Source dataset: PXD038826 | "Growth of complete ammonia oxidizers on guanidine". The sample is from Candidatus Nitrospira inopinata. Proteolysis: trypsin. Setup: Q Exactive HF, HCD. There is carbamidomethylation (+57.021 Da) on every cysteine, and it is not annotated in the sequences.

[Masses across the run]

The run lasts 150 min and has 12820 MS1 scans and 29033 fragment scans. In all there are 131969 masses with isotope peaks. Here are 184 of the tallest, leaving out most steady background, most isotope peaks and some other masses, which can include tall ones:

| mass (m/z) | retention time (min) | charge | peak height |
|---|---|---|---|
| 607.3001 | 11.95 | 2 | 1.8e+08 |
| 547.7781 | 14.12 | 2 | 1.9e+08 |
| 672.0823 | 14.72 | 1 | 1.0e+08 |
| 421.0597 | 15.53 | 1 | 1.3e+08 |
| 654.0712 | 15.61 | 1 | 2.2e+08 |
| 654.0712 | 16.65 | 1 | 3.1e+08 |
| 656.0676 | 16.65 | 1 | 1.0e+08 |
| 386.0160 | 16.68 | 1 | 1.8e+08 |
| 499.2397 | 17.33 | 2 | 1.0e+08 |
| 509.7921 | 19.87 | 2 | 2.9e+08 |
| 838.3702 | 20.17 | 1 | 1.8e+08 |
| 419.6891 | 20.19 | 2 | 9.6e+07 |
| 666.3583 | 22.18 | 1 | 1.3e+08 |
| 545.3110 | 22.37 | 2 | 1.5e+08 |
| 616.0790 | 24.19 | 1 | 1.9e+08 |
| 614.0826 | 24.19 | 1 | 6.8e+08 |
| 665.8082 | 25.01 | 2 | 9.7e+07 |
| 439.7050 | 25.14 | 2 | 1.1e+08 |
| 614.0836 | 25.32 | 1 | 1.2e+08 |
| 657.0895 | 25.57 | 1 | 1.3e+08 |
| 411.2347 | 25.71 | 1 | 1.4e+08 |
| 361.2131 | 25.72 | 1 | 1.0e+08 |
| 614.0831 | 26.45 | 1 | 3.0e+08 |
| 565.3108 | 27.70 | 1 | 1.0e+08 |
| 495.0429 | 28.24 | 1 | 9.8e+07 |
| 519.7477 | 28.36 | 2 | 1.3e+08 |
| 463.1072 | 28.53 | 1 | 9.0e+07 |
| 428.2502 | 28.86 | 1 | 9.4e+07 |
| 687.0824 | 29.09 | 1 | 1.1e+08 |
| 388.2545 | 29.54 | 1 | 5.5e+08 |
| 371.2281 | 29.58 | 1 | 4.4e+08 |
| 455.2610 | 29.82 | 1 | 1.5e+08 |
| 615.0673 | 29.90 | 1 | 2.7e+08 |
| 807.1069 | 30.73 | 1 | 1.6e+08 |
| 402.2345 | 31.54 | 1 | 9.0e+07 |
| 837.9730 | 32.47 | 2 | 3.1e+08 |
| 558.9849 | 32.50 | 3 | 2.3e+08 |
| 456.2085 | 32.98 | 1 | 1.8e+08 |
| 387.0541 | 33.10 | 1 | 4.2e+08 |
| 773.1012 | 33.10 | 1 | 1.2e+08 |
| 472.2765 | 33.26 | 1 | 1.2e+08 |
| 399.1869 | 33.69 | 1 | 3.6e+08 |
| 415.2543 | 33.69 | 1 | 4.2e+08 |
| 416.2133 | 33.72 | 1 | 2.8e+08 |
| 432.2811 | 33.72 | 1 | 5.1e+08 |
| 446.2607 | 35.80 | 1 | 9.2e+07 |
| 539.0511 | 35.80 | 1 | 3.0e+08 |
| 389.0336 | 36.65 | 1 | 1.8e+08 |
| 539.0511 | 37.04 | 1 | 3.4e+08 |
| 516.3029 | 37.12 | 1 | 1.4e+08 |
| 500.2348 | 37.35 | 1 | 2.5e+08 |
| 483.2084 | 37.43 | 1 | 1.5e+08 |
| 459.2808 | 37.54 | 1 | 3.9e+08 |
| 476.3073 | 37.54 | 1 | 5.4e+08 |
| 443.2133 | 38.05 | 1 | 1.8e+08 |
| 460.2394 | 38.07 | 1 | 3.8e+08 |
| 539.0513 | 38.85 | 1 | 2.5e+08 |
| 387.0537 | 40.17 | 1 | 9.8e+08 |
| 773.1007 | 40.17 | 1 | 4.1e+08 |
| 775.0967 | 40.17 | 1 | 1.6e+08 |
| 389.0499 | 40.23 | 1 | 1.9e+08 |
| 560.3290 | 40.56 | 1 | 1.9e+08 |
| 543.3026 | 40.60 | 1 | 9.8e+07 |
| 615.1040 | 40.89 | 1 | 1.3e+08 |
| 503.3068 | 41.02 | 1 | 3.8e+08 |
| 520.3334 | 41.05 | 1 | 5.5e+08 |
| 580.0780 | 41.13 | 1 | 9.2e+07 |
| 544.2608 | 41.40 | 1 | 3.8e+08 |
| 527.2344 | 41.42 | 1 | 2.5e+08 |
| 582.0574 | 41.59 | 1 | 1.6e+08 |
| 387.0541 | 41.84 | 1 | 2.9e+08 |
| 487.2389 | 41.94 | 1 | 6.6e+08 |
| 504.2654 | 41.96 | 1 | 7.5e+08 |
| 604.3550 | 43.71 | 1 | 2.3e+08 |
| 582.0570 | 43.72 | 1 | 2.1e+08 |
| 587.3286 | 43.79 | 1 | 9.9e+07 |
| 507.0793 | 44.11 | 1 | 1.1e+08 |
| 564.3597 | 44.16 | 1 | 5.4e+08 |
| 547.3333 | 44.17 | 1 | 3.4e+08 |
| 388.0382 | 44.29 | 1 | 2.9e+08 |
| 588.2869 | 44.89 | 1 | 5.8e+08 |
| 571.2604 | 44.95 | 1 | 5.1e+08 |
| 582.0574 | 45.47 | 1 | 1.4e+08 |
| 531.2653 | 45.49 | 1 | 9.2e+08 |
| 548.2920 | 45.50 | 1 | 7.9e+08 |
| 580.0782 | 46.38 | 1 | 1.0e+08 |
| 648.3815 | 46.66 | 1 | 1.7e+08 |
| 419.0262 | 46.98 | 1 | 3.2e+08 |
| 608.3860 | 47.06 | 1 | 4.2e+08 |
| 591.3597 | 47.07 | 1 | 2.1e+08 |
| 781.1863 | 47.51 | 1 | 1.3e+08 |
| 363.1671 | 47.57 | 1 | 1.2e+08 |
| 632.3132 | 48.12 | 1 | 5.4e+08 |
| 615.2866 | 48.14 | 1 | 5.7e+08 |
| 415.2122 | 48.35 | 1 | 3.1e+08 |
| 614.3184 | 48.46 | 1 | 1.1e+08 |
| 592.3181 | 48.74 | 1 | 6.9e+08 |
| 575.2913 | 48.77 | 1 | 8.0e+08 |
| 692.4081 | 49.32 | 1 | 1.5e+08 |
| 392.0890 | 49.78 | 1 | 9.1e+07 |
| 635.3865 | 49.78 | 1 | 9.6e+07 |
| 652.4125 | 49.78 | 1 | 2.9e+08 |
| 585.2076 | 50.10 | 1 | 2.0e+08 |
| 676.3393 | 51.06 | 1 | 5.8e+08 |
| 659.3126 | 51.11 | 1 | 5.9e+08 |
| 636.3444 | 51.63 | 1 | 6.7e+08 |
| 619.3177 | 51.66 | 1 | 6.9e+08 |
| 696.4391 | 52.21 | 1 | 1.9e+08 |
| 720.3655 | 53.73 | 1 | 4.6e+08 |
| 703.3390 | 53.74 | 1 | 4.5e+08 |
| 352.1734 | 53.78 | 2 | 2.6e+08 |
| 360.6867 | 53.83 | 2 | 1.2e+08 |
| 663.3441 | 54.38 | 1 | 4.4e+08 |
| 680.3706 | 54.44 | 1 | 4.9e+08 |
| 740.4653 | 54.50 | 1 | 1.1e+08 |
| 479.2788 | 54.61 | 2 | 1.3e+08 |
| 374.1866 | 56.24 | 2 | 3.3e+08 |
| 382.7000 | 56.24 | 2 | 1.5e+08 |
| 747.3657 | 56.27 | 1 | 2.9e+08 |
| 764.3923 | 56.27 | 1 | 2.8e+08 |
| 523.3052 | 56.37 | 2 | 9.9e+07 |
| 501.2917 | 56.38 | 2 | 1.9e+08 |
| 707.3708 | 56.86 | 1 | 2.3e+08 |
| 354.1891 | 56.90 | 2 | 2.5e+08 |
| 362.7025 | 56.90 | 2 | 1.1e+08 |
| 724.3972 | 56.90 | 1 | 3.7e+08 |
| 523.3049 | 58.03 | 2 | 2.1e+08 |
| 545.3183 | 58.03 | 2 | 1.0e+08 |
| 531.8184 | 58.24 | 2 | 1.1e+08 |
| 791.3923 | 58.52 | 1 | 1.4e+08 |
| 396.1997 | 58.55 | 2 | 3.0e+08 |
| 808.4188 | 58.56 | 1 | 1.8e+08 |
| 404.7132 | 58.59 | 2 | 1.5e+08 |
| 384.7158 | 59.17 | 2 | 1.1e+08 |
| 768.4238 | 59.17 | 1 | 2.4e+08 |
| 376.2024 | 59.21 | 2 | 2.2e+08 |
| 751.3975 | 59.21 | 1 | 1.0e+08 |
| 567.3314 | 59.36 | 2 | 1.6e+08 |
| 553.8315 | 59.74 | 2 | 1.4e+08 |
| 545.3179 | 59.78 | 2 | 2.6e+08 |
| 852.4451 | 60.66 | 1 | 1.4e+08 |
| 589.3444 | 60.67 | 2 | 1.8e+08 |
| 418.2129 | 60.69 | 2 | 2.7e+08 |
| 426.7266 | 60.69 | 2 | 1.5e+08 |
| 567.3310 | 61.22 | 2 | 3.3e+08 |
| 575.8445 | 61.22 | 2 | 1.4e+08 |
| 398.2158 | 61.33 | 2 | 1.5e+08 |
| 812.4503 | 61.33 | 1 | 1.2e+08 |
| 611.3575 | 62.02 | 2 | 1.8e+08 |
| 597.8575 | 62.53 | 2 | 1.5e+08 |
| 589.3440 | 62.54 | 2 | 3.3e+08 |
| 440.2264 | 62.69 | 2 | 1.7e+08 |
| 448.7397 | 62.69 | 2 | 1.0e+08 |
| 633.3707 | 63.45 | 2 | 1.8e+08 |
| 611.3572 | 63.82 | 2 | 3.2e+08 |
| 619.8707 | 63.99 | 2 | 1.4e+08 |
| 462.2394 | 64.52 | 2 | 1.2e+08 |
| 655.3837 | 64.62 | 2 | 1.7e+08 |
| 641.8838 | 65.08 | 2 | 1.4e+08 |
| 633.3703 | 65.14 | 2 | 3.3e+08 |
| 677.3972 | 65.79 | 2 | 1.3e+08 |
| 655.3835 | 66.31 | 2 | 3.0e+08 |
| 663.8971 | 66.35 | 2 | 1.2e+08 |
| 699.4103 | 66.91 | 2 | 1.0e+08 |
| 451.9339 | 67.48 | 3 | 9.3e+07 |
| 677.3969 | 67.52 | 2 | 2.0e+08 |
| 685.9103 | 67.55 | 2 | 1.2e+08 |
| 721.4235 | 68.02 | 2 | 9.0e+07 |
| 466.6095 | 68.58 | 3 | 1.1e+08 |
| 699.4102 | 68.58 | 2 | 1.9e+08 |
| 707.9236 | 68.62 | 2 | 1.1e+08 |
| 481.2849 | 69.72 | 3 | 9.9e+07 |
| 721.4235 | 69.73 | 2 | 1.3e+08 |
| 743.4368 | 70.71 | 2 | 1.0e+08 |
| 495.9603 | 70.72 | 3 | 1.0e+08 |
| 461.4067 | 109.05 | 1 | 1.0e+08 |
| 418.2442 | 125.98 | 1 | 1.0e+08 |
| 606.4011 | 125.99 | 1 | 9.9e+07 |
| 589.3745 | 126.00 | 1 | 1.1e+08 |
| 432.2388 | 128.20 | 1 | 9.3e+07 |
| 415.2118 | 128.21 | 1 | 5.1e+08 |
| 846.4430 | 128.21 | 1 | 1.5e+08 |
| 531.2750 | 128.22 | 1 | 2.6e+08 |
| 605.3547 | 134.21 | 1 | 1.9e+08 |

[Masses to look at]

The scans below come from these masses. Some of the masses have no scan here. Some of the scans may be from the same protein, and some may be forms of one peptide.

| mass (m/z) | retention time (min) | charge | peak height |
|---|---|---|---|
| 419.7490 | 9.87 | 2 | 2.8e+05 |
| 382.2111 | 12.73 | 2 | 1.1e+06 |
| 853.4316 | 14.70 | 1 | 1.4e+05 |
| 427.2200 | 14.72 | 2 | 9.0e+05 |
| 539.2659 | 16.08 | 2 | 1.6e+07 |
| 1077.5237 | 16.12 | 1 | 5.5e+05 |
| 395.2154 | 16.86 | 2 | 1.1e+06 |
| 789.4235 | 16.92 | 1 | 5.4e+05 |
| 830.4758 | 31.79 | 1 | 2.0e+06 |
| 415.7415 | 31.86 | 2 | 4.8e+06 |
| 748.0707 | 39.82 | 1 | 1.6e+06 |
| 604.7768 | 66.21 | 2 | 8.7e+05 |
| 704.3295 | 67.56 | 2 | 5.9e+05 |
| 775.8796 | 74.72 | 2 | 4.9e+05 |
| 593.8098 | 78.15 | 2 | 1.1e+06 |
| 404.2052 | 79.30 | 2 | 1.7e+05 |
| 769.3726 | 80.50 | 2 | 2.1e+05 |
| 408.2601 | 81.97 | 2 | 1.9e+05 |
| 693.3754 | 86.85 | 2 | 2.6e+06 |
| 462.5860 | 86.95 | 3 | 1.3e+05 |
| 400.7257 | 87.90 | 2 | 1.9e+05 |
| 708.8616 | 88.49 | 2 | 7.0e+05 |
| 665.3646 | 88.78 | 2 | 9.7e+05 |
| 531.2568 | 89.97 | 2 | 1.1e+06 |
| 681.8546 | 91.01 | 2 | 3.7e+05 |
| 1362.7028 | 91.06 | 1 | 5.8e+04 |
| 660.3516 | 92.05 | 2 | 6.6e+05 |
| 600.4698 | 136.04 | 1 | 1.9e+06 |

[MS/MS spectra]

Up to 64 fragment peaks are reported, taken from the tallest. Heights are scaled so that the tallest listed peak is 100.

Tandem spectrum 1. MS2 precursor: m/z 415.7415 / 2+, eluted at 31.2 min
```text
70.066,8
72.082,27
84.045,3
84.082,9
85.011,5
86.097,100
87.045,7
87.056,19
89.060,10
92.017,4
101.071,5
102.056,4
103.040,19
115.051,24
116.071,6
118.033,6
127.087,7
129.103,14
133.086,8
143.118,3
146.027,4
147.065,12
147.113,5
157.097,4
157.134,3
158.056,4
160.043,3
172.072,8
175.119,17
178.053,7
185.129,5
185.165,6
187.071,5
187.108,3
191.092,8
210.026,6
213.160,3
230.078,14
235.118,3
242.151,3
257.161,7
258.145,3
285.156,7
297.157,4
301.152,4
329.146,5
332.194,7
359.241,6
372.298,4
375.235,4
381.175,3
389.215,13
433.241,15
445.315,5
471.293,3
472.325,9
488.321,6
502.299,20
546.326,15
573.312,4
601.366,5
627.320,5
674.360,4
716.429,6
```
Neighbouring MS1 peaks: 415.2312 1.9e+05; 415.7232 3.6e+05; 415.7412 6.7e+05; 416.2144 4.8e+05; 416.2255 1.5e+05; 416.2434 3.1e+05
Peptide candidates:
* (carb)-AGLLTGQK: very likely
Source protein: Hydroxylamine dehydrogenase (hao, A0A0S4KTM8, Candidatus Nitrospira)
Ions assigned: 84.05 [imm Q-NH3], 84.08 [imm K-NH3], 86.10 [imm L/I], 87.06 [a(1)], 101.07 [imm Q], 115.05 [b(1)], 129.10 [y(1)-H2O], 147.11 [y(1)], 172.07 [b(2)], 257.16 [a(3)], 258.15 [y(2)-NH3], 285.16 [b(3)], 332.19 [y(3)], 433.24 [y(4)], 546.33 [y(5)], 716.43 [y(7)]

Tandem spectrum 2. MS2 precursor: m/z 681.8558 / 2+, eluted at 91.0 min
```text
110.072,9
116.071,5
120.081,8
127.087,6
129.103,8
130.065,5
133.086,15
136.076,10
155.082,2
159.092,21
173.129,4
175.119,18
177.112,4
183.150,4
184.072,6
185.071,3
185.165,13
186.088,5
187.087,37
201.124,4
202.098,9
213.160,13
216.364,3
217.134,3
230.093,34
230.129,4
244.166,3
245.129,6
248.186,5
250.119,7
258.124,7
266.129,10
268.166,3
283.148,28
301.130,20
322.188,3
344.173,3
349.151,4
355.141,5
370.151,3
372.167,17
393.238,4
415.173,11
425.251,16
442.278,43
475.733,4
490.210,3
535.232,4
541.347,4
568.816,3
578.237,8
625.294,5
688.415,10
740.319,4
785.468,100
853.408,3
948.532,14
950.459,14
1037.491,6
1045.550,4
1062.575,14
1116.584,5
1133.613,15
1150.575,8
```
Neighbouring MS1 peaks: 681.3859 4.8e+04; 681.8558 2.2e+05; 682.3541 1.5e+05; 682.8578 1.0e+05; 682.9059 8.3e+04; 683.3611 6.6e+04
Peptide candidates:
* (carb)-WANYPFVPGIR: very likely
Source protein: Hydroxylamine dehydrogenase (hao, A0A0S4KTM8, Candidatus Nitrospira)
Ions assigned: 120.08 [imm F], 127.09 [internal PG-CO], 136.08 [imm Y], 155.08 [internal PG], 159.09 [imm W], 175.12 [y(1)], 186.09 [internal AN], 202.10 [a(1)], 217.13 [internal PF-CO], 230.09 [b(1)], 245.13 [internal PF], 268.17 [internal PGI], 301.13 [b(2)], 349.15 [internal ANY], 393.24 [y(7)^2], 415.17 [b(3)], 425.25 [y(4)-NH3], 442.28 [y(4)], 541.35 [y(5)], 578.24 [b(4)], 688.42 [y(6)], 785.47 [y(7)], 948.53 [y(8)], 1045.55 [y(9)-NH3], 1062.58 [y(9)], 1116.58 [y(10)-NH3], 1133.61 [y(10)]

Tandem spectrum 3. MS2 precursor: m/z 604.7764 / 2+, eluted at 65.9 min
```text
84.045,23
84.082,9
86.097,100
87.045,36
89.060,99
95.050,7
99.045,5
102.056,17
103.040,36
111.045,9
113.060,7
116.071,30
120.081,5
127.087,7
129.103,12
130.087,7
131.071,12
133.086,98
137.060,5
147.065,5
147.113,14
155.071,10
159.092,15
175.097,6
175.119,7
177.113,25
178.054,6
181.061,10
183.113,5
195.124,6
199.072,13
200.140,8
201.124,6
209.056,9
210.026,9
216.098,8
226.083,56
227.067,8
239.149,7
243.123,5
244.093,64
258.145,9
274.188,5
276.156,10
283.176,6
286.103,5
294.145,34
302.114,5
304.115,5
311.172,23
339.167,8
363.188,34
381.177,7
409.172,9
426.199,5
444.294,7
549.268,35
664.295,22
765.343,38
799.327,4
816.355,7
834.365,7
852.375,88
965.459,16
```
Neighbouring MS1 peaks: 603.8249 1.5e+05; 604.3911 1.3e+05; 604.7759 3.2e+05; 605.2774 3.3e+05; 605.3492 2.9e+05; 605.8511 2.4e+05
Peptide candidates:
* ENISTDWSEK: near certain
Source protein: Hydroxylamine dehydrogenase (hao, A0A0S4KTM8, Candidatus Nitrospira)
Ions assigned: 84.05 [imm E-H2O], 84.08 [imm K-NH3], 86.10 [imm L/I], 102.06 [a(1)], 129.10 [y(1)-H2O], 130.09 [y(1)-NH3], 147.11 [y(1)], 159.09 [imm W], 183.11 [internal IS-H2O], 201.12 [internal IS], 216.10 [a(2)], 226.08 [b(2)-H2O], 227.07 [b(2)-NH3], 244.09 [b(2)], 258.15 [y(2)-H2O], 276.16 [y(2)], 286.10 [internal STD-H2O], 302.11 [internal DW], 304.12 [internal STD], 339.17 [b(3)-H2O], 363.19 [y(3)], 426.20 [b(4)-H2O], 549.27 [y(4)], 664.30 [y(5)], 765.34 [y(6)], 834.37 [y(7)-H2O], 852.38 [y(7)], 965.46 [y(8)]

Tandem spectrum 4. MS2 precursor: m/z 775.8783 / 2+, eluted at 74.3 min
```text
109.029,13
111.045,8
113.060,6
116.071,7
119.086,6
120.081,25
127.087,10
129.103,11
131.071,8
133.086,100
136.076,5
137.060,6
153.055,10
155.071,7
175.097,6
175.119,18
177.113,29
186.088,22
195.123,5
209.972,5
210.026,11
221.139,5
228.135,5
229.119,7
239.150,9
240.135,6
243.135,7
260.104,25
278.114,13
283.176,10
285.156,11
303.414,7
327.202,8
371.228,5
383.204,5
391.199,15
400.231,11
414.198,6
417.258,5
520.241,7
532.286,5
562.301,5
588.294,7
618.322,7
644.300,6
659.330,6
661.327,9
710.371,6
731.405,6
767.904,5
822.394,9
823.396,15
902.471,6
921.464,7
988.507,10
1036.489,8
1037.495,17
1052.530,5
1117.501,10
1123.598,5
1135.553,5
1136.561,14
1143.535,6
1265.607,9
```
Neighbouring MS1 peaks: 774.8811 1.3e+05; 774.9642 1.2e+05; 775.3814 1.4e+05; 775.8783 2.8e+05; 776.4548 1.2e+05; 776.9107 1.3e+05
Peptide candidates:
* ANVEVDVYAGMPQR as its M+2 isotope: very likely
Source protein: Hydroxylamine dehydrogenase (hao, A0A0S4KTM8, Candidatus Nitrospira)
Ions assigned: 136.08 [imm Y], 175.12 [y(1)], 186.09 [b(2)], 285.16 [b(3)], 383.20 [y(3)-NH3], 400.23 [y(3)], 414.20 [b(4)], 588.29 [y(5)], 659.33 [y(6)], 822.39 [y(7)], 823.40 [y(7) isotope], 921.46 [y(8)], 1036.49 [y(9)], 1037.50 [y(9) isotope], 1135.55 [y(10)], 1136.56 [y(10) isotope]

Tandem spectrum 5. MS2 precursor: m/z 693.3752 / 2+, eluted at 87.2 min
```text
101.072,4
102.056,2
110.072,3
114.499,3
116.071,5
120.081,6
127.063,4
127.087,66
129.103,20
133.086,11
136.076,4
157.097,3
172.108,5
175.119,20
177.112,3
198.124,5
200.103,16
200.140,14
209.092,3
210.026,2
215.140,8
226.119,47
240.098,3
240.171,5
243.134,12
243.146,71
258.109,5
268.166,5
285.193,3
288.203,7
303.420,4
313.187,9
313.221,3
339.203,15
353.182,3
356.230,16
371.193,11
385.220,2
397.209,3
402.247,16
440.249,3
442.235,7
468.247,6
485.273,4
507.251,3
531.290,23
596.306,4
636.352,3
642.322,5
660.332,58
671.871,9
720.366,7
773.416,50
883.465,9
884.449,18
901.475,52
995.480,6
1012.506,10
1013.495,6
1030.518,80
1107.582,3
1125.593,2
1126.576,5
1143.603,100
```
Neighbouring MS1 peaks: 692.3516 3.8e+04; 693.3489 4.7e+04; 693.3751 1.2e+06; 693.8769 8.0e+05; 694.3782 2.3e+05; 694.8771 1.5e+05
Peptide candidates:
* (carb)-AKLEQIEENLR: toss-up
* AK(carb)LEQIEENLR: long shot
Source protein: Hydroxylamine dehydrogenase (hao, A0A0S4KTM8, Candidatus Nitrospira)
Ions assigned for the leading candidate: 101.07 [imm Q], 102.06 [imm E], 175.12 [y(1)], 215.14 [internal LE-CO], 226.12 [b(2)-NH3], 240.10 [internal EQ-H2O], 243.13 [internal LE], 243.15 [b(2)], 258.11 [internal EQ], 288.20 [y(2)], 339.20 [b(3)-NH3], 353.18 [internal LEQ-H2O], 356.23 [b(3)], 371.19 [internal LEQ], 385.22 [y(3)-NH3], 402.25 [y(3)], 442.24 [y(7)-H2O^2], 468.25 [b(4)-NH3], 485.27 [b(4)], 507.25 [y(8)-NH3^2], 531.29 [y(4)], 596.31 [b(5)-NH3], 636.35 [y(10)^2], 642.32 [y(5)-H2O], 660.33 [y(5)], 773.42 [y(6)], 883.47 [y(7)-H2O], 884.45 [y(7)-NH3], 901.48 [y(7)], 1012.51 [y(8)-H2O], 1013.50 [y(8)-NH3], 1030.52 [y(8)], 1125.59 [y(9)-H2O], 1126.58 [y(9)-NH3], 1143.60 [y(9)]

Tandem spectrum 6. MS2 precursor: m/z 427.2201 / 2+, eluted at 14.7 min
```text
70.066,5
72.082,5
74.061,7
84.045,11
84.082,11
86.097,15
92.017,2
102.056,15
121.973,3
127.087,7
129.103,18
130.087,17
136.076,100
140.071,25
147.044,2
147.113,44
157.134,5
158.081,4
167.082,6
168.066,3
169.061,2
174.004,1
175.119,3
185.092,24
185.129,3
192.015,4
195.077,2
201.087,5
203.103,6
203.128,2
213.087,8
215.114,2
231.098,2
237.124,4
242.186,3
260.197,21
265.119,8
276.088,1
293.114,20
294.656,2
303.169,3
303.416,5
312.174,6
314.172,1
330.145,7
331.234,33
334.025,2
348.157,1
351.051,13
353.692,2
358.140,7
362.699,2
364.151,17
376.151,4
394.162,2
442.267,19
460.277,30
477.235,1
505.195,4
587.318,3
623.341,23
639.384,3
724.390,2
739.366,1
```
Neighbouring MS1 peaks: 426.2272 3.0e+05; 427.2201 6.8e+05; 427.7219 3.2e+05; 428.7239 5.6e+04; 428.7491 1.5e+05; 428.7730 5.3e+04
Peptide candidates:
* ETYEALK: near certain
Source protein: Hydroxylamine dehydrogenase (hao, A0A0S4KTM8, Candidatus Nitrospira)
Ions assigned: 74.06 [imm T], 84.05 [imm E-H2O], 84.08 [imm K-NH3], 86.10 [imm L/I], 102.06 [a(1)], 129.10 [y(1)-H2O], 130.09 [y(1)-NH3], 136.08 [imm Y], 147.11 [y(1)], 157.13 [internal AL-CO], 185.13 [internal AL], 201.09 [internal EA], 203.10 [a(2)], 213.09 [b(2)-H2O], 231.10 [b(2)], 237.12 [internal TY-CO], 242.19 [y(2)-H2O], 260.20 [y(2)], 265.12 [internal TY], 293.11 [internal YE], 303.17 [y(5)-H2O^2], 312.17 [y(5)^2], 314.17 [internal EAL], 331.23 [y(3)], 353.69 [y(6)-H2O^2], 362.70 [y(6)^2], 364.15 [internal YEA], 376.15 [b(3)-H2O], 394.16 [b(3)], 442.27 [y(4)-H2O], 460.28 [y(4)], 477.24 [internal YEAL], 505.20 [b(4)-H2O], 623.34 [y(5)], 724.39 [y(6)]

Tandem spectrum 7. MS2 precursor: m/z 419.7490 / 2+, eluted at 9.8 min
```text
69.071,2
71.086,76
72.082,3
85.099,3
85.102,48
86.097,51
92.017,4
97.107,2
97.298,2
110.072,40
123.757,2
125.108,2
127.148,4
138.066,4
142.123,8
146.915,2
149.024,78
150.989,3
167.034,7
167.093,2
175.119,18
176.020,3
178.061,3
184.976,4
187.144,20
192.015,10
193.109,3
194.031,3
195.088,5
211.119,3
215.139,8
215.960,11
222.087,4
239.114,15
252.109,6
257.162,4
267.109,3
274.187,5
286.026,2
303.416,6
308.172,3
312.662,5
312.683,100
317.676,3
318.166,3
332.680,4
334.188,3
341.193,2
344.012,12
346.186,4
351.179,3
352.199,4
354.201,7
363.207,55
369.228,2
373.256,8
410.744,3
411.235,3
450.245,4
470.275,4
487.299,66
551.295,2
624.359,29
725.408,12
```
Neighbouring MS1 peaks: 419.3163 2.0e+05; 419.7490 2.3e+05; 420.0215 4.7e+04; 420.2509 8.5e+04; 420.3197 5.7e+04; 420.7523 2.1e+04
Peptide candidates:
* ITHNVVR: near certain
Source protein: Hydroxylamine dehydrogenase (hao, A0A0S4KTM8, Candidatus Nitrospira)
Ions assigned: 72.08 [imm V], 86.10 [imm L/I], 110.07 [imm H], 175.12 [y(1)], 187.14 [a(2)], 211.12 [internal TH-CO], 215.14 [b(2)], 239.11 [internal TH], 252.11 [internal HN], 257.16 [y(2)-NH3], 274.19 [y(2)], 312.68 [y(5)^2], 334.19 [b(3)-H2O], 351.18 [internal HNV], 352.20 [b(3)], 354.20 [y(6)-H2O^2], 363.21 [y(6)^2], 373.26 [y(3)], 410.74 [precursor-H2O^2], 411.24 [precursor-NH3^2], 450.25 [internal HNVV], 470.28 [y(4)-NH3], 487.30 [y(4)], 624.36 [y(5)], 725.41 [y(6)]

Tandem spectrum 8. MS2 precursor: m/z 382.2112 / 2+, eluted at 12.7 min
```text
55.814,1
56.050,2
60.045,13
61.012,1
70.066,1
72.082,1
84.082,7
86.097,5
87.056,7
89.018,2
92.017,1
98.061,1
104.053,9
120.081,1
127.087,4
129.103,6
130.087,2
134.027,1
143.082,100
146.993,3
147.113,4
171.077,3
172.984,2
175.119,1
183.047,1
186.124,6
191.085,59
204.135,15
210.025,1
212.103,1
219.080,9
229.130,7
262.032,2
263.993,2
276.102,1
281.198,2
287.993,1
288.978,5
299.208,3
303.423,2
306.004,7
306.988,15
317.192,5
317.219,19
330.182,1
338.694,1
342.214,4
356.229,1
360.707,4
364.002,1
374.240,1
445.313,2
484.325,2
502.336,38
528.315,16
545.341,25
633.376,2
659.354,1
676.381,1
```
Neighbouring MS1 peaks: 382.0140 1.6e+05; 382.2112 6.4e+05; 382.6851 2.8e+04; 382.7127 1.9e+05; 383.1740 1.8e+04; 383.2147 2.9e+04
Peptide candidates:
* SMGK(carb)LGK: likely
* (carb)-SMGKLGK: long shot
Source protein: Hydroxylamine dehydrogenase (hao, A0A0S4KTM8, Candidatus Nitrospira)
Ions assigned for the leading candidate: 60.05 [a(1)], 84.08 [imm K-NH3], 86.10 [imm L/I], 104.05 [imm M], 129.10 [y(1)-H2O], 130.09 [y(1)-NH3], 147.11 [y(1)], 186.12 [y(2)-H2O], 191.09 [a(2)], 204.14 [y(2)], 219.08 [b(2)], 229.13 [internal GK(carb)], 276.10 [b(3)], 299.21 [y(3)-H2O], 317.22 [y(3)], 330.18 [y(6)-NH3^2], 338.69 [y(6)^2], 342.21 [internal GK(carb)L], 528.32 [y(5)-NH3], 545.34 [y(5)], 659.35 [y(6)-NH3], 676.38 [y(6)]

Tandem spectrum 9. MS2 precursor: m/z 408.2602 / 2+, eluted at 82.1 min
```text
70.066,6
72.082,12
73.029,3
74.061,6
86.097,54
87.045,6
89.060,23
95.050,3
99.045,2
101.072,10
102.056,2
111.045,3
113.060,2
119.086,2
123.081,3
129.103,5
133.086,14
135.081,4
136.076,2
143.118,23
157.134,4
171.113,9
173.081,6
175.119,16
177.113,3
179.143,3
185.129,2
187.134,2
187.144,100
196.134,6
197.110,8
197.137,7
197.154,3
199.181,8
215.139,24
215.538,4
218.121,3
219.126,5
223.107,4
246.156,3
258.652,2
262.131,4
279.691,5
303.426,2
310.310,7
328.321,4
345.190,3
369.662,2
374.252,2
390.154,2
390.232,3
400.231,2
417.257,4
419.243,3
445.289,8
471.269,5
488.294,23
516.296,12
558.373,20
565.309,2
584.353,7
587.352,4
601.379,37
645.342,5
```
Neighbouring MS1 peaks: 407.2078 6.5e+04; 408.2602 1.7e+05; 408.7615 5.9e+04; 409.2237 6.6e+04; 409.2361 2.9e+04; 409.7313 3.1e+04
Peptide candidates:
* TLLAK(carb)AR: very likely
Source protein: precorrin-2 dehydrogenase (NITINOP_2887, A0A0S4KTR8, Candidatus Nitrospira)
Ions assigned: 74.06 [a(1)], 86.10 [imm L/I], 157.13 [internal LA-CO], 175.12 [y(1)], 185.13 [internal LA], 187.14 [a(2)], 215.14 [b(2)], 246.16 [y(2)], 400.23 [y(3)-NH3], 417.26 [y(3)], 471.27 [y(4)-NH3], 488.29 [y(4)], 584.35 [y(5)-NH3], 601.38 [y(5)]

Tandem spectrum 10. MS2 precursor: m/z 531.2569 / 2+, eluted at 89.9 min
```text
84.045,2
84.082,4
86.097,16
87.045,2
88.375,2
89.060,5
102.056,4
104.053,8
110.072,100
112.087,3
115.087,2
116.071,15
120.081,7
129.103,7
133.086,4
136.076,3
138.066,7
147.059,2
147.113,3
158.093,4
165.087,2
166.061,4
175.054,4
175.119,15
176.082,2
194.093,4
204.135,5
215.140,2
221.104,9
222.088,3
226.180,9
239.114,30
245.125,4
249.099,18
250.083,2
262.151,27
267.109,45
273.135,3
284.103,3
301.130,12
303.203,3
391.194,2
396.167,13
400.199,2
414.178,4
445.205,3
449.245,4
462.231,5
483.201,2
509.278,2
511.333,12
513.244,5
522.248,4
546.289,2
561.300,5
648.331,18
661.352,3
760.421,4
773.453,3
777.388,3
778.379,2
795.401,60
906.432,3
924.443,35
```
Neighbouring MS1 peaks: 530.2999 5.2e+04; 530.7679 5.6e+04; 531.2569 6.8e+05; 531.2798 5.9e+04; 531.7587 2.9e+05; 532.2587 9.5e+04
Peptide candidates:
* HEFSVAESR: near certain
Source protein: Hydroxylamine dehydrogenase (hao, A0A0S4KTM8, Candidatus Nitrospira)
Ions assigned: 84.05 [imm E-H2O], 102.06 [imm E], 110.07 [imm H], 112.09 [imm R-NH3], 120.08 [imm F], 158.09 [y(1)-NH3], 175.12 [y(1)], 239.11 [a(2)], 245.13 [y(2)-NH3], 249.10 [b(2)-H2O], 262.15 [y(2)], 267.11 [b(2)], 391.19 [y(3)], 396.17 [b(3)-H2O], 414.18 [b(3)], 445.21 [y(4)-NH3], 462.23 [y(4)], 483.20 [b(4)-H2O], 522.25 [precursor-H2O^2], 561.30 [y(5)], 648.33 [y(6)], 777.39 [y(7)-H2O], 778.38 [y(7)-NH3], 795.40 [y(7)], 906.43 [y(8)-H2O], 924.44 [y(8)]

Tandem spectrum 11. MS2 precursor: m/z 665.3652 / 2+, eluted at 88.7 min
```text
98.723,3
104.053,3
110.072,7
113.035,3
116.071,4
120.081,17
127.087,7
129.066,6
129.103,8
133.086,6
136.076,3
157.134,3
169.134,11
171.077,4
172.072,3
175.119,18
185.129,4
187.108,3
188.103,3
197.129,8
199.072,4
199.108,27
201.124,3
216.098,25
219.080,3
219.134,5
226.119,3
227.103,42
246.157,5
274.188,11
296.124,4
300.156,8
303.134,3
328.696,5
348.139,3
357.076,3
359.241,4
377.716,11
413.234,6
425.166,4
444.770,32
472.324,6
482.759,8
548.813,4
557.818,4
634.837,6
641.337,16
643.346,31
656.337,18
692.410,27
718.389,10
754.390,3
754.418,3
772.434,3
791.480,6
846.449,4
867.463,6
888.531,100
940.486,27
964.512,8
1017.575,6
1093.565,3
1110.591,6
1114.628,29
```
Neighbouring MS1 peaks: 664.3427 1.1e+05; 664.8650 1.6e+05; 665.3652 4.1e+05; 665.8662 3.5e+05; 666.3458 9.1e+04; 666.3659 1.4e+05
Peptide candidates:
* TNPEPVGYILAR: near certain
Source protein: TNase-like domain-containing protein (NITINOP_0272, A0A0S4KPM7, Candidatus Nitrospira)
Ions assigned: 136.08 [imm Y], 157.13 [internal LA-CO], 169.13 [internal PV-CO], 175.12 [y(1)], 185.13 [internal LA], 188.10 [a(2)], 197.13 [internal PV], 199.07 [b(2)-NH3], 199.11 [internal PE-CO], 216.10 [b(2)], 227.10 [internal PE], 246.16 [y(2)], 296.12 [b(3)-NH3], 359.24 [y(3)], 425.17 [b(4)-NH3], 444.77 [y(8)^2], 472.32 [y(4)], 548.81 [y(10)-H2O^2], 557.82 [y(10)^2], 692.41 [y(6)], 791.48 [y(7)], 888.53 [y(8)], 1017.58 [y(9)], 1114.63 [y(10)]

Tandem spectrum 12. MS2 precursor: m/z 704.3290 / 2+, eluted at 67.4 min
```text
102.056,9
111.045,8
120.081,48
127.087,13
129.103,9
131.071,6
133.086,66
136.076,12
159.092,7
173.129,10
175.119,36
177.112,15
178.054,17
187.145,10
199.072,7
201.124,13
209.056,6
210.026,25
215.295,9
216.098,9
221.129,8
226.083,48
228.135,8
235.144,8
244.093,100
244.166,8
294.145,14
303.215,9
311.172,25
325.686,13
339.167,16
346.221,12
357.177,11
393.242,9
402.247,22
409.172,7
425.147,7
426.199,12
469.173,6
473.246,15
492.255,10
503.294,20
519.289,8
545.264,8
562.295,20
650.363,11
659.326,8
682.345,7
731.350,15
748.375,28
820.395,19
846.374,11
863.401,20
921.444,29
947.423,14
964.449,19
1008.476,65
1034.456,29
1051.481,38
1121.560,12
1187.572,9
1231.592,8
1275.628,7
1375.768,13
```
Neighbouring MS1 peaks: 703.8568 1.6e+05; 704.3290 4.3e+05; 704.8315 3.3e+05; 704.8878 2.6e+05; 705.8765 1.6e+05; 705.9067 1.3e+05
Against scan 3, this peptide measures about 199.11 Da heavier. The peaks in common include that scan's b(2). Shifted by that mass: scan 3's y(1) to 346.22 (y(2) here), y(3) to 562.30 (y(4) here), y(4) to 748.38 (y(5) here), y(5) to 863.40 (y(6) here), y(6) to 964.45 (y(7) here).
Peptide candidates:
* ENISTDWSEK(carb)R: very likely
Source protein: Hydroxylamine dehydrogenase (hao, A0A0S4KTM8, Candidatus Nitrospira)
Ions assigned: 102.06 [a(1)], 159.09 [imm W], 173.13 [internal IS-CO], 175.12 [y(1)], 201.12 [internal IS], 216.10 [a(2)], 226.08 [b(2)-H2O], 228.14 [internal NI], 244.09 [b(2)], 339.17 [b(3)-H2O], 346.22 [y(2)], 357.18 [b(3)], 426.20 [b(4)-H2O], 562.30 [y(4)], 731.35 [y(5)-NH3], 748.38 [y(5)], 863.40 [y(6)], 947.42 [y(7)-NH3], 964.45 [y(7)], 1034.46 [y(8)-NH3], 1051.48 [y(8)]

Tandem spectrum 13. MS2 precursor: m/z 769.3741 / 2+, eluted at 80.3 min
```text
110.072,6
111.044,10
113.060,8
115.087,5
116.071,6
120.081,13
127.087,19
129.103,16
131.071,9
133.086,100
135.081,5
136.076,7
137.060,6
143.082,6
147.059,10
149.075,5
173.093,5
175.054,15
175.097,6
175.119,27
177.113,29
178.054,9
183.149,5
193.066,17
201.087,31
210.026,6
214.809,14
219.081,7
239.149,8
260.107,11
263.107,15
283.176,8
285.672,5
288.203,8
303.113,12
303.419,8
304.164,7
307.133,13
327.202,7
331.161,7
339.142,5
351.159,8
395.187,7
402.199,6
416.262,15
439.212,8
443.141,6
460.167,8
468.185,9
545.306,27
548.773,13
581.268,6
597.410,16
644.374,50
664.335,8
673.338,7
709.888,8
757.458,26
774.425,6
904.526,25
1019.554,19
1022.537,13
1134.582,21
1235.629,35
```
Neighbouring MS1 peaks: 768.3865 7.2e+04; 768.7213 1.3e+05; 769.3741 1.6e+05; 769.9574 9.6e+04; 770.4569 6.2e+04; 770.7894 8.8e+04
Peptide candidates:
* (carb)-MQTDDFIVEQLR: very likely
Source protein: DUF465 domain-containing protein (NITINOP_2798, A0A0S4KX20, Candidatus Nitrospira)
Ions assigned: 120.08 [imm F], 147.06 [a(1)], 175.05 [b(1)], 175.12 [y(1)], 288.20 [y(2)], 303.11 [b(2)], 416.26 [y(3)], 460.17 [internal QTDD], 545.31 [y(4)], 644.37 [y(5)], 673.34 [y(11)-H2O^2], 757.46 [y(6)], 904.53 [y(7)], 1019.55 [y(8)], 1134.58 [y(9)], 1235.63 [y(10)]

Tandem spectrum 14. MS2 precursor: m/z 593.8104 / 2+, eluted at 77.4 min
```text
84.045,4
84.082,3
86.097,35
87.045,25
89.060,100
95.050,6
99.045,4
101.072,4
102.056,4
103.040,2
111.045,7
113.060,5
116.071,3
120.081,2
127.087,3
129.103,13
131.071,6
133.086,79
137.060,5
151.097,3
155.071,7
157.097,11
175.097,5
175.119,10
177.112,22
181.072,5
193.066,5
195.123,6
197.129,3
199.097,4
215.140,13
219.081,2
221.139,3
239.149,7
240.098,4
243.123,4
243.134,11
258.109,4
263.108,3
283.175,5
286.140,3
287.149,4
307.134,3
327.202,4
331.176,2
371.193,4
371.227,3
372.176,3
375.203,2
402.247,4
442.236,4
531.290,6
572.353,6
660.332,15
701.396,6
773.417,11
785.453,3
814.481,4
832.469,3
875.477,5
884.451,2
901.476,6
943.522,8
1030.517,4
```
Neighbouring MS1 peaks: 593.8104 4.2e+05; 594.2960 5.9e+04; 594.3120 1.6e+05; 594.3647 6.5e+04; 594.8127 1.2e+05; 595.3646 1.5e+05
Peptide candidates:
* (carb)-LEQIEENLR: very likely
Source protein: Hydroxylamine dehydrogenase (hao, A0A0S4KTM8, Candidatus Nitrospira)
Ions assigned: 84.05 [imm E-H2O], 86.10 [imm L/I], 101.07 [imm Q], 102.06 [imm E], 129.10 [a(1)], 157.10 [b(1)], 175.12 [y(1)], 286.14 [b(2)], 371.19 [internal EQI], 372.18 [internal IEE], 402.25 [y(3)], 442.24 [y(7)-H2O^2], 531.29 [y(4)], 660.33 [y(5)], 773.42 [y(6)], 884.45 [y(7)-NH3], 901.48 [y(7)], 1030.52 [y(8)]

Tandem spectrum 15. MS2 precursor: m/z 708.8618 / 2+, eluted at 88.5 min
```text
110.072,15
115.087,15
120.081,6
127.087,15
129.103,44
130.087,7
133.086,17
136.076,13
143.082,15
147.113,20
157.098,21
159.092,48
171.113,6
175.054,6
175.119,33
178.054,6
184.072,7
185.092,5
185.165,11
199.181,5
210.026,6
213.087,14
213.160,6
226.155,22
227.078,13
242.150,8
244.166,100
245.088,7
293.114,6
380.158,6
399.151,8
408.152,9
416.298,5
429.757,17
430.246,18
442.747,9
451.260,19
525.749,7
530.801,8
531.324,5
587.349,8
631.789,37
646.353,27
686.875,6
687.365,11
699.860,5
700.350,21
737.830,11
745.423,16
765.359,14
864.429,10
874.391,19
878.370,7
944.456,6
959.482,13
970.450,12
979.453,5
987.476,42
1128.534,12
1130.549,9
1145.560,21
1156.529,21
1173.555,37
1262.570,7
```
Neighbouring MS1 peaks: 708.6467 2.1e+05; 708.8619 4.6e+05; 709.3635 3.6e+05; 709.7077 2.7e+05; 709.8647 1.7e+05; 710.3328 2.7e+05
Peptide candidates: none found

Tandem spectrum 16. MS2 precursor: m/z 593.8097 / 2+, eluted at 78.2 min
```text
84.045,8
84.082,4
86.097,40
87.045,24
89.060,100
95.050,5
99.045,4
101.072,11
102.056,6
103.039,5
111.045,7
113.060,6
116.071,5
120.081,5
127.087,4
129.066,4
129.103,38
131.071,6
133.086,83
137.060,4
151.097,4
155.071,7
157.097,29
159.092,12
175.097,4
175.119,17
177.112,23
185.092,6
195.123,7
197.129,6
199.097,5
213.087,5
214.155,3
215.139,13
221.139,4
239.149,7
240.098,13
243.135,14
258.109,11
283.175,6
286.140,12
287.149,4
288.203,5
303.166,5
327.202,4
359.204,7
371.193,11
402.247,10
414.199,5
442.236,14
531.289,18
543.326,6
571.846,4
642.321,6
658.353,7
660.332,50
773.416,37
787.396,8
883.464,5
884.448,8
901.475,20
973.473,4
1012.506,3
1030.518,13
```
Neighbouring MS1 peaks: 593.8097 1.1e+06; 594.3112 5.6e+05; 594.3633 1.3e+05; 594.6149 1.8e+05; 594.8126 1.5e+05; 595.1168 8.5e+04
The same precursor as scan 14. The peaks in common include scan 14's b(2), y(1), y(3), y(4), y(5), y(6), y(7) and y(8).
Peptide candidates:
* (carb)-LEQIEENLR: very likely
Source protein: Hydroxylamine dehydrogenase (hao, A0A0S4KTM8, Candidatus Nitrospira)
Ions assigned: 84.05 [imm E-H2O], 86.10 [imm L/I], 101.07 [imm Q], 102.06 [imm E], 129.10 [a(1)], 157.10 [b(1)], 175.12 [y(1)], 286.14 [b(2)], 288.20 [y(2)], 371.19 [internal EQI], 402.25 [y(3)], 414.20 [b(3)], 442.24 [y(7)-H2O^2], 531.29 [y(4)], 642.32 [y(5)-H2O], 660.33 [y(5)], 773.42 [y(6)], 883.46 [y(7)-H2O], 884.45 [y(7)-NH3], 901.48 [y(7)], 1030.52 [y(8)]

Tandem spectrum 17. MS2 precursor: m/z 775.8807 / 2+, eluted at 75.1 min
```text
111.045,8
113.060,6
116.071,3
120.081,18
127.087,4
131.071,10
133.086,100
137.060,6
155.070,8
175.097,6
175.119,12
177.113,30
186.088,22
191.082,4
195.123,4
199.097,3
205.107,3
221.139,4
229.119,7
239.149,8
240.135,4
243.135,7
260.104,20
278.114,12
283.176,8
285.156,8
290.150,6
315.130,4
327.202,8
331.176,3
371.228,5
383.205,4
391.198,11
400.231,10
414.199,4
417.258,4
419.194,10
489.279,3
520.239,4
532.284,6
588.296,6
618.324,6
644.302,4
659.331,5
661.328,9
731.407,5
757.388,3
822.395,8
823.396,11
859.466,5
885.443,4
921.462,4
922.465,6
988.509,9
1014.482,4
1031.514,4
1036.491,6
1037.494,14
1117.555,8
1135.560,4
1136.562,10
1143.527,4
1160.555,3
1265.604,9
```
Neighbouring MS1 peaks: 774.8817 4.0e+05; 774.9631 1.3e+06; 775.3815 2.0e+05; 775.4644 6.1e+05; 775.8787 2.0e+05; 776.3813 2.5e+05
Peptide candidates:
* ANVEVDVYAGMPQR as its M+2 isotope: near certain
Source protein: Hydroxylamine dehydrogenase (hao, A0A0S4KTM8, Candidatus Nitrospira)
Ions assigned: 175.12 [y(1)], 186.09 [b(2)], 285.16 [b(3)], 383.21 [y(3)-NH3], 400.23 [y(3)], 414.20 [b(4)], 588.30 [y(5)], 659.33 [y(6)], 822.40 [y(7)], 823.40 [y(7) isotope], 921.46 [y(8)], 922.47 [y(8) isotope], 1036.49 [y(9)], 1037.49 [y(9) isotope], 1117.56 [y(10)-H2O], 1135.56 [y(10)], 1136.56 [y(10) isotope]

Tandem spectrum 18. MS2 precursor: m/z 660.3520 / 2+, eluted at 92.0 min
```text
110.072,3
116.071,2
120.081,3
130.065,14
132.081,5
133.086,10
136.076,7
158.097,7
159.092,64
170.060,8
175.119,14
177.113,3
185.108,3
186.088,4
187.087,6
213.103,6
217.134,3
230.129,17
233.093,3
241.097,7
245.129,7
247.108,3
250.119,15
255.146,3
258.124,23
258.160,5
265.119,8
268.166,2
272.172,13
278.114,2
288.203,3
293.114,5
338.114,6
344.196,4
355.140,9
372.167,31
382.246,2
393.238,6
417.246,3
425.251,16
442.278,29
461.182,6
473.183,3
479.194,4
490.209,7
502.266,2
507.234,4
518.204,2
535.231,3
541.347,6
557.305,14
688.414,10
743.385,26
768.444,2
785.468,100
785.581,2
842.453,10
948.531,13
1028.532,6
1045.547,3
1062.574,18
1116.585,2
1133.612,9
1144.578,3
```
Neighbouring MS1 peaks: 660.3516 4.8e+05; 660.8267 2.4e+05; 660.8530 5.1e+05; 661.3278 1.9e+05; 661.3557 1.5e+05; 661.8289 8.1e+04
Against scan 2, this peptide measures about 43.01 Da lighter. Recurring here: that scan's y(4), y(5), y(6), y(7), y(7)^2, y(8), y(9) and y(10). Shifted by that mass: scan 2's b(2) to 258.12, b(3) to 372.17, b(4) to 535.23.
Peptide candidates:
* WANYPFVPGIR: near certain
Source protein: Hydroxylamine dehydrogenase (hao, A0A0S4KTM8, Candidatus Nitrospira)
Ions assigned: 120.08 [imm F], 136.08 [imm Y], 159.09 [imm W], 175.12 [y(1)], 186.09 [internal AN], 217.13 [internal PF-CO], 230.13 [a(2)], 245.13 [internal PF], 250.12 [internal NY-CO], 258.12 [b(2)], 268.17 [internal PGI], 278.11 [internal NY], 288.20 [y(2)], 344.20 [internal PFV], 355.14 [b(3)-NH3], 372.17 [b(3)], 393.24 [y(7)^2], 425.25 [y(4)-NH3], 442.28 [y(4)], 507.23 [a(4)], 518.20 [b(4)-NH3], 535.23 [b(4)], 541.35 [y(5)], 688.41 [y(6)], 768.44 [y(7)-NH3], 785.47 [y(7)], 948.53 [y(8)], 1045.55 [y(9)-NH3], 1062.57 [y(9)], 1116.59 [y(10)-NH3], 1133.61 [y(10)]

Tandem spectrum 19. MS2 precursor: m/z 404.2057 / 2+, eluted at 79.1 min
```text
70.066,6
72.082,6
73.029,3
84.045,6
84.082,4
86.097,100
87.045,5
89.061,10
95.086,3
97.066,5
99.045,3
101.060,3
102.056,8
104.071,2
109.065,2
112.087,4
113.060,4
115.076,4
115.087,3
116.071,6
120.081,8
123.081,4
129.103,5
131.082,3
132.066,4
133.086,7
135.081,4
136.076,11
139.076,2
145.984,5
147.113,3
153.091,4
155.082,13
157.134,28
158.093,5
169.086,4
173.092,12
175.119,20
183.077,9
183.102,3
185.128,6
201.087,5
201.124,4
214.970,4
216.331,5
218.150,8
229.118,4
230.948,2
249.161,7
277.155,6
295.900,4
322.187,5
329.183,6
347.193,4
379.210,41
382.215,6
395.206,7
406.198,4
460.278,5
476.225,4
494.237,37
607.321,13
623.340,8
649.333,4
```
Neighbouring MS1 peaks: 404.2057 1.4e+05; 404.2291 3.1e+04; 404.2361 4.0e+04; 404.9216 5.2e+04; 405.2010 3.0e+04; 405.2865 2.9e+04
Peptide candidates:
* EALDGFR: near certain
Source protein: precorrin-2 dehydrogenase (NITINOP_2887, A0A0S4KTR8, Candidatus Nitrospira)
Ions assigned: 84.05 [imm E-H2O], 86.10 [imm L/I], 102.06 [a(1)], 112.09 [imm R-NH3], 120.08 [imm F], 157.13 [internal AL-CO], 158.09 [y(1)-NH3], 173.09 [a(2)], 175.12 [y(1)], 183.08 [b(2)-H2O], 185.13 [internal AL], 201.09 [b(2)], 201.12 [internal LD-CO], 229.12 [internal LD], 322.19 [y(2)], 379.21 [y(3)], 476.23 [y(4)-H2O], 494.24 [y(4)], 607.32 [y(5)]

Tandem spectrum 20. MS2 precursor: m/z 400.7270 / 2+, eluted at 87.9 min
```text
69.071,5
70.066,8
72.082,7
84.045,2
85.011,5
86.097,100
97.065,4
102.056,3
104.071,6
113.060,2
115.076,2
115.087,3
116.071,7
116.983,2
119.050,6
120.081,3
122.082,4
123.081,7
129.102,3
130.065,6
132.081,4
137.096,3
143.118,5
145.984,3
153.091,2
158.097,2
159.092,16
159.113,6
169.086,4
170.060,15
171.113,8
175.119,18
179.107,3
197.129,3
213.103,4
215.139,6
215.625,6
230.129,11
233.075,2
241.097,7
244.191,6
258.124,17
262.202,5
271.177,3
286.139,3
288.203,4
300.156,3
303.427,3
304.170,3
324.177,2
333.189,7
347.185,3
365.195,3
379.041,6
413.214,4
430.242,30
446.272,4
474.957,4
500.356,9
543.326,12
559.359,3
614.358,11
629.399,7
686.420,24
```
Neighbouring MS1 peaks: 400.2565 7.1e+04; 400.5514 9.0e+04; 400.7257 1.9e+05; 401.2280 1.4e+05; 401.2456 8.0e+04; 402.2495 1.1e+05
Peptide candidates:
* WALPASR: near certain
Source protein: DHHA1 domain-containing protein (NITINOP_0484, A0A0S4KSX4, Candidatus Nitrospira)
Ions assigned: 70.07 [imm P], 86.10 [imm L/I], 159.09 [imm W], 175.12 [y(1)], 215.63 [y(4)^2], 230.13 [a(2)], 258.12 [b(2)], 333.19 [y(3)], 413.21 [y(4)-NH3], 430.24 [y(4)], 543.33 [y(5)], 614.36 [y(6)]

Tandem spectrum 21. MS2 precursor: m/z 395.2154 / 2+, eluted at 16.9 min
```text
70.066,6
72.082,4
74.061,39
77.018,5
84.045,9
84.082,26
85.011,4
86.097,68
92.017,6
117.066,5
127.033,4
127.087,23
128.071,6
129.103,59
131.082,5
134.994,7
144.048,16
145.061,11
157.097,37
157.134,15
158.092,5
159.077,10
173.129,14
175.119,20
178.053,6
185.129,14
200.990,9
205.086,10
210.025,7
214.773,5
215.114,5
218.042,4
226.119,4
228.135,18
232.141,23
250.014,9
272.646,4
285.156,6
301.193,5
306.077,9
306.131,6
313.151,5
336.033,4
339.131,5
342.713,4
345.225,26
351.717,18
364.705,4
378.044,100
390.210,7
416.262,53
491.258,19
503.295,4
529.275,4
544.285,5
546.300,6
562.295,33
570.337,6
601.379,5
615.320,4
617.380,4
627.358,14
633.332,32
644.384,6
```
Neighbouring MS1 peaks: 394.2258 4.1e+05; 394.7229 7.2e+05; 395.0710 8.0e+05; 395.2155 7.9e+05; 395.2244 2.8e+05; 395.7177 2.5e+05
Peptide candidates:
* (carb)-LAATQSR: very likely
Source protein: DHHA1 domain-containing protein (NITINOP_0484, A0A0S4KSX4, Candidatus Nitrospira)
Ions assigned: 74.06 [imm T], 84.05 [imm Q-NH3], 86.10 [imm L/I], 129.10 [a(1)], 157.10 [b(1)], 158.09 [y(1)-NH3], 175.12 [y(1)], 228.14 [b(2)], 272.65 [y(5)-H2O^2], 390.21 [y(3)], 491.26 [y(4)], 544.29 [y(5)-H2O], 562.30 [y(5)], 633.33 [y(6)]

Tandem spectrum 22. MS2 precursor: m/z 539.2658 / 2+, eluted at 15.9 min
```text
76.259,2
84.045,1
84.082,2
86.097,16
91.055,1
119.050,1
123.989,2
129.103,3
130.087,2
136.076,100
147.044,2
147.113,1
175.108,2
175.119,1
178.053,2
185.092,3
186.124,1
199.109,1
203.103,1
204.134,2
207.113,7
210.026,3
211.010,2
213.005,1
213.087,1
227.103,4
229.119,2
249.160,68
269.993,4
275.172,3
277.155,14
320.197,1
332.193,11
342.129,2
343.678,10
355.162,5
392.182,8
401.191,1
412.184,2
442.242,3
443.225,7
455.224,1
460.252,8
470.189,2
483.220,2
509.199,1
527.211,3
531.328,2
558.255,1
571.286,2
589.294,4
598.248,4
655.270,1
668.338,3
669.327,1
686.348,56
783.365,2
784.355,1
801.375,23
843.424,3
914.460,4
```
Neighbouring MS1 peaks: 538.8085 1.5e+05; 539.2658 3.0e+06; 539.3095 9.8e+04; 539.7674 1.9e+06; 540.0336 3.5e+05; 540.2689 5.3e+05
Peptide candidates:
* YLDPEQGAGK: near certain
Source protein: Hydroxylamine dehydrogenase (hao, A0A0S4KTM8, Candidatus Nitrospira)
Ions assigned: 84.05 [imm E-H2O], 84.08 [imm K-NH3], 86.10 [imm L/I], 129.10 [y(1)-H2O], 130.09 [y(1)-NH3], 136.08 [imm Y], 147.11 [y(1)], 185.09 [internal DP-CO], 186.12 [y(2)-H2O], 199.11 [internal PE-CO], 204.13 [y(2)], 213.09 [internal DP], 227.10 [internal PE], 229.12 [internal LD], 249.16 [a(2)], 275.17 [y(3)], 277.16 [b(2)], 332.19 [y(4)], 342.13 [internal DPE], 343.68 [y(7)^2], 355.16 [internal PEQ], 392.18 [b(3)], 401.19 [y(8)^2], 412.18 [internal PEQG], 443.23 [y(5)-NH3], 460.25 [y(5)], 470.19 [internal DPEQ], 483.22 [internal PEQGA], 571.29 [y(6)-H2O], 589.29 [y(6)], 668.34 [y(7)-H2O], 669.33 [y(7)-NH3], 686.35 [y(7)], 783.37 [y(8)-H2O], 784.36 [y(8)-NH3], 801.38 [y(8)], 914.46 [y(9)]

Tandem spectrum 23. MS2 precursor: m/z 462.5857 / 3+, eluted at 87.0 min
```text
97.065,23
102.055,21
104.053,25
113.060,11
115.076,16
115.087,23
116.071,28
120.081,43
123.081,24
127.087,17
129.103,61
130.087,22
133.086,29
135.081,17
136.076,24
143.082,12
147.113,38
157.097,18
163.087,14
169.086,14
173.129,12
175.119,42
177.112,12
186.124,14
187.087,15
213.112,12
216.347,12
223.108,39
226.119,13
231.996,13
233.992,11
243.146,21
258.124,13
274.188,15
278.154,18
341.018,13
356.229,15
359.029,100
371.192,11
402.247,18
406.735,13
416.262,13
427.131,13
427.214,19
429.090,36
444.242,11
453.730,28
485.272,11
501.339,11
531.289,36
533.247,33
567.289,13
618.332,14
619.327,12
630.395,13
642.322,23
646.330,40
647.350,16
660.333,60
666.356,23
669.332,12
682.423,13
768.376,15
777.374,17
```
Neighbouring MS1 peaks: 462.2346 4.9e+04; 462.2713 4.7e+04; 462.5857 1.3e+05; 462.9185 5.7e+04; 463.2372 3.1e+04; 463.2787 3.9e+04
Against scan 14, this peptide measures about 199.13 Da heavier. The peaks in common include that scan's y(1), y(3), y(4) and y(5). Moved by the same mass: scan 14's b(1) to 356.23 (b(3) here), b(2) to 485.27 (b(4) here).
Peptide candidates:
* AK(carb)LEQIEENLR: likely
* (carb)-AKLEQIEENLR: long shot
Source protein: Hydroxylamine dehydrogenase (hao, A0A0S4KTM8, Candidatus Nitrospira)
Ions assigned for the leading candidate: 102.06 [imm E], 175.12 [y(1)], 226.12 [b(2)-NH3], 243.15 [b(2)], 356.23 [b(3)], 402.25 [y(3)], 485.27 [b(4)], 531.29 [y(4)], 642.32 [y(5)-H2O], 660.33 [y(5)]

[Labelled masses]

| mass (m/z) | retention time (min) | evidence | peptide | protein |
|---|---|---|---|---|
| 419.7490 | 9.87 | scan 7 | ITHNVVR | hao |
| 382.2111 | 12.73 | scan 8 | SMGK(carb)LGK (site uncertain) | hao |
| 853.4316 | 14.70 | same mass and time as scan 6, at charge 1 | ETYEALK | hao |
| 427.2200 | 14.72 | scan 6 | ETYEALK | hao |
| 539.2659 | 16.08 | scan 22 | YLDPEQGAGK | hao |
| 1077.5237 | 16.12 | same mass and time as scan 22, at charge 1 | YLDPEQGAGK | hao |
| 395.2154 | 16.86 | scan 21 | (carb)-LAATQSR | DHHA1 domain-containing protein (A0A0S4KSX4) |
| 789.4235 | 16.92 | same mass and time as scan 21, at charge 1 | (carb)-LAATQSR | DHHA1 domain-containing protein (A0A0S4KSX4) |
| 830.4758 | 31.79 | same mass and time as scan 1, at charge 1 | (carb)-AGLLTGQK | hao |
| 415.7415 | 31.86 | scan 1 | (carb)-AGLLTGQK | hao |
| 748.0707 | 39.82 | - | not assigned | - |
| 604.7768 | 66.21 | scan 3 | ENISTDWSEK | hao |
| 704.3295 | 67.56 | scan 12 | ENISTDWSEK(carb)R | hao |
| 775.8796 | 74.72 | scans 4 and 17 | ANVEVDVYAGMPQR as its M+2 isotope | hao |
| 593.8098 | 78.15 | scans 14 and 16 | (carb)-LEQIEENLR | hao |
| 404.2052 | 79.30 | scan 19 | EALDGFR | precorrin-2 dehydrogenase (A0A0S4KTR8) |
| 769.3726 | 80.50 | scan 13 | (carb)-MQTDDFIVEQLR | DUF465 domain-containing protein (A0A0S4KX20) |
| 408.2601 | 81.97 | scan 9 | TLLAK(carb)AR | precorrin-2 dehydrogenase (A0A0S4KTR8) |
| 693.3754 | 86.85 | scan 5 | (carb)-AKLEQIEENLR (site uncertain) | hao |
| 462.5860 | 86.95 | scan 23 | AK(carb)LEQIEENLR (site uncertain) | hao |
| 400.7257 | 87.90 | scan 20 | WALPASR | DHHA1 domain-containing protein (A0A0S4KSX4) |
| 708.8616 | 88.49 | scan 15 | not assigned | - |
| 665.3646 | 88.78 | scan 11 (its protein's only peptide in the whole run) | TNPEPVGYILAR | TNase-like domain-containing protein (A0A0S4KPM7) (rests on one peptide) |
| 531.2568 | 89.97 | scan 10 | HEFSVAESR | hao |
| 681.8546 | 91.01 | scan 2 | (carb)-WANYPFVPGIR | hao |
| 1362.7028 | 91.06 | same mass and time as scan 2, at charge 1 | (carb)-WANYPFVPGIR | hao |
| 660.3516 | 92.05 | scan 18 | WANYPFVPGIR | hao |
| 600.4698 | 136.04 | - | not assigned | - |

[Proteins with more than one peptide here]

- Scans 1, 2, 3, 4, 5, 6, 7, 8, 10, 12, 14, 16, 17, 18, 22 and 23: 12 peptides of Hydroxylamine dehydrogenase (hao, A0A0S4KTM8, Candidatus Nitrospira). These scans cover residues 32-38, 56-65, 142-159, 233-246, 269-277, 344-350, 354-375 and 423-430 of its 569 residues.
- Scans 9 and 19: 2 peptides of precorrin-2 dehydrogenase (NITINOP_2887, A0A0S4KTR8, Candidatus Nitrospira). These scans cover residues 92-98 and 185-191 of its 217 residues.
- Scans 20 and 21: 2 peptides of DHHA1 domain-containing protein (NITINOP_0484, A0A0S4KSX4, Candidatus Nitrospira). These scans cover residues 137-143 and 282-288 of its 290 residues.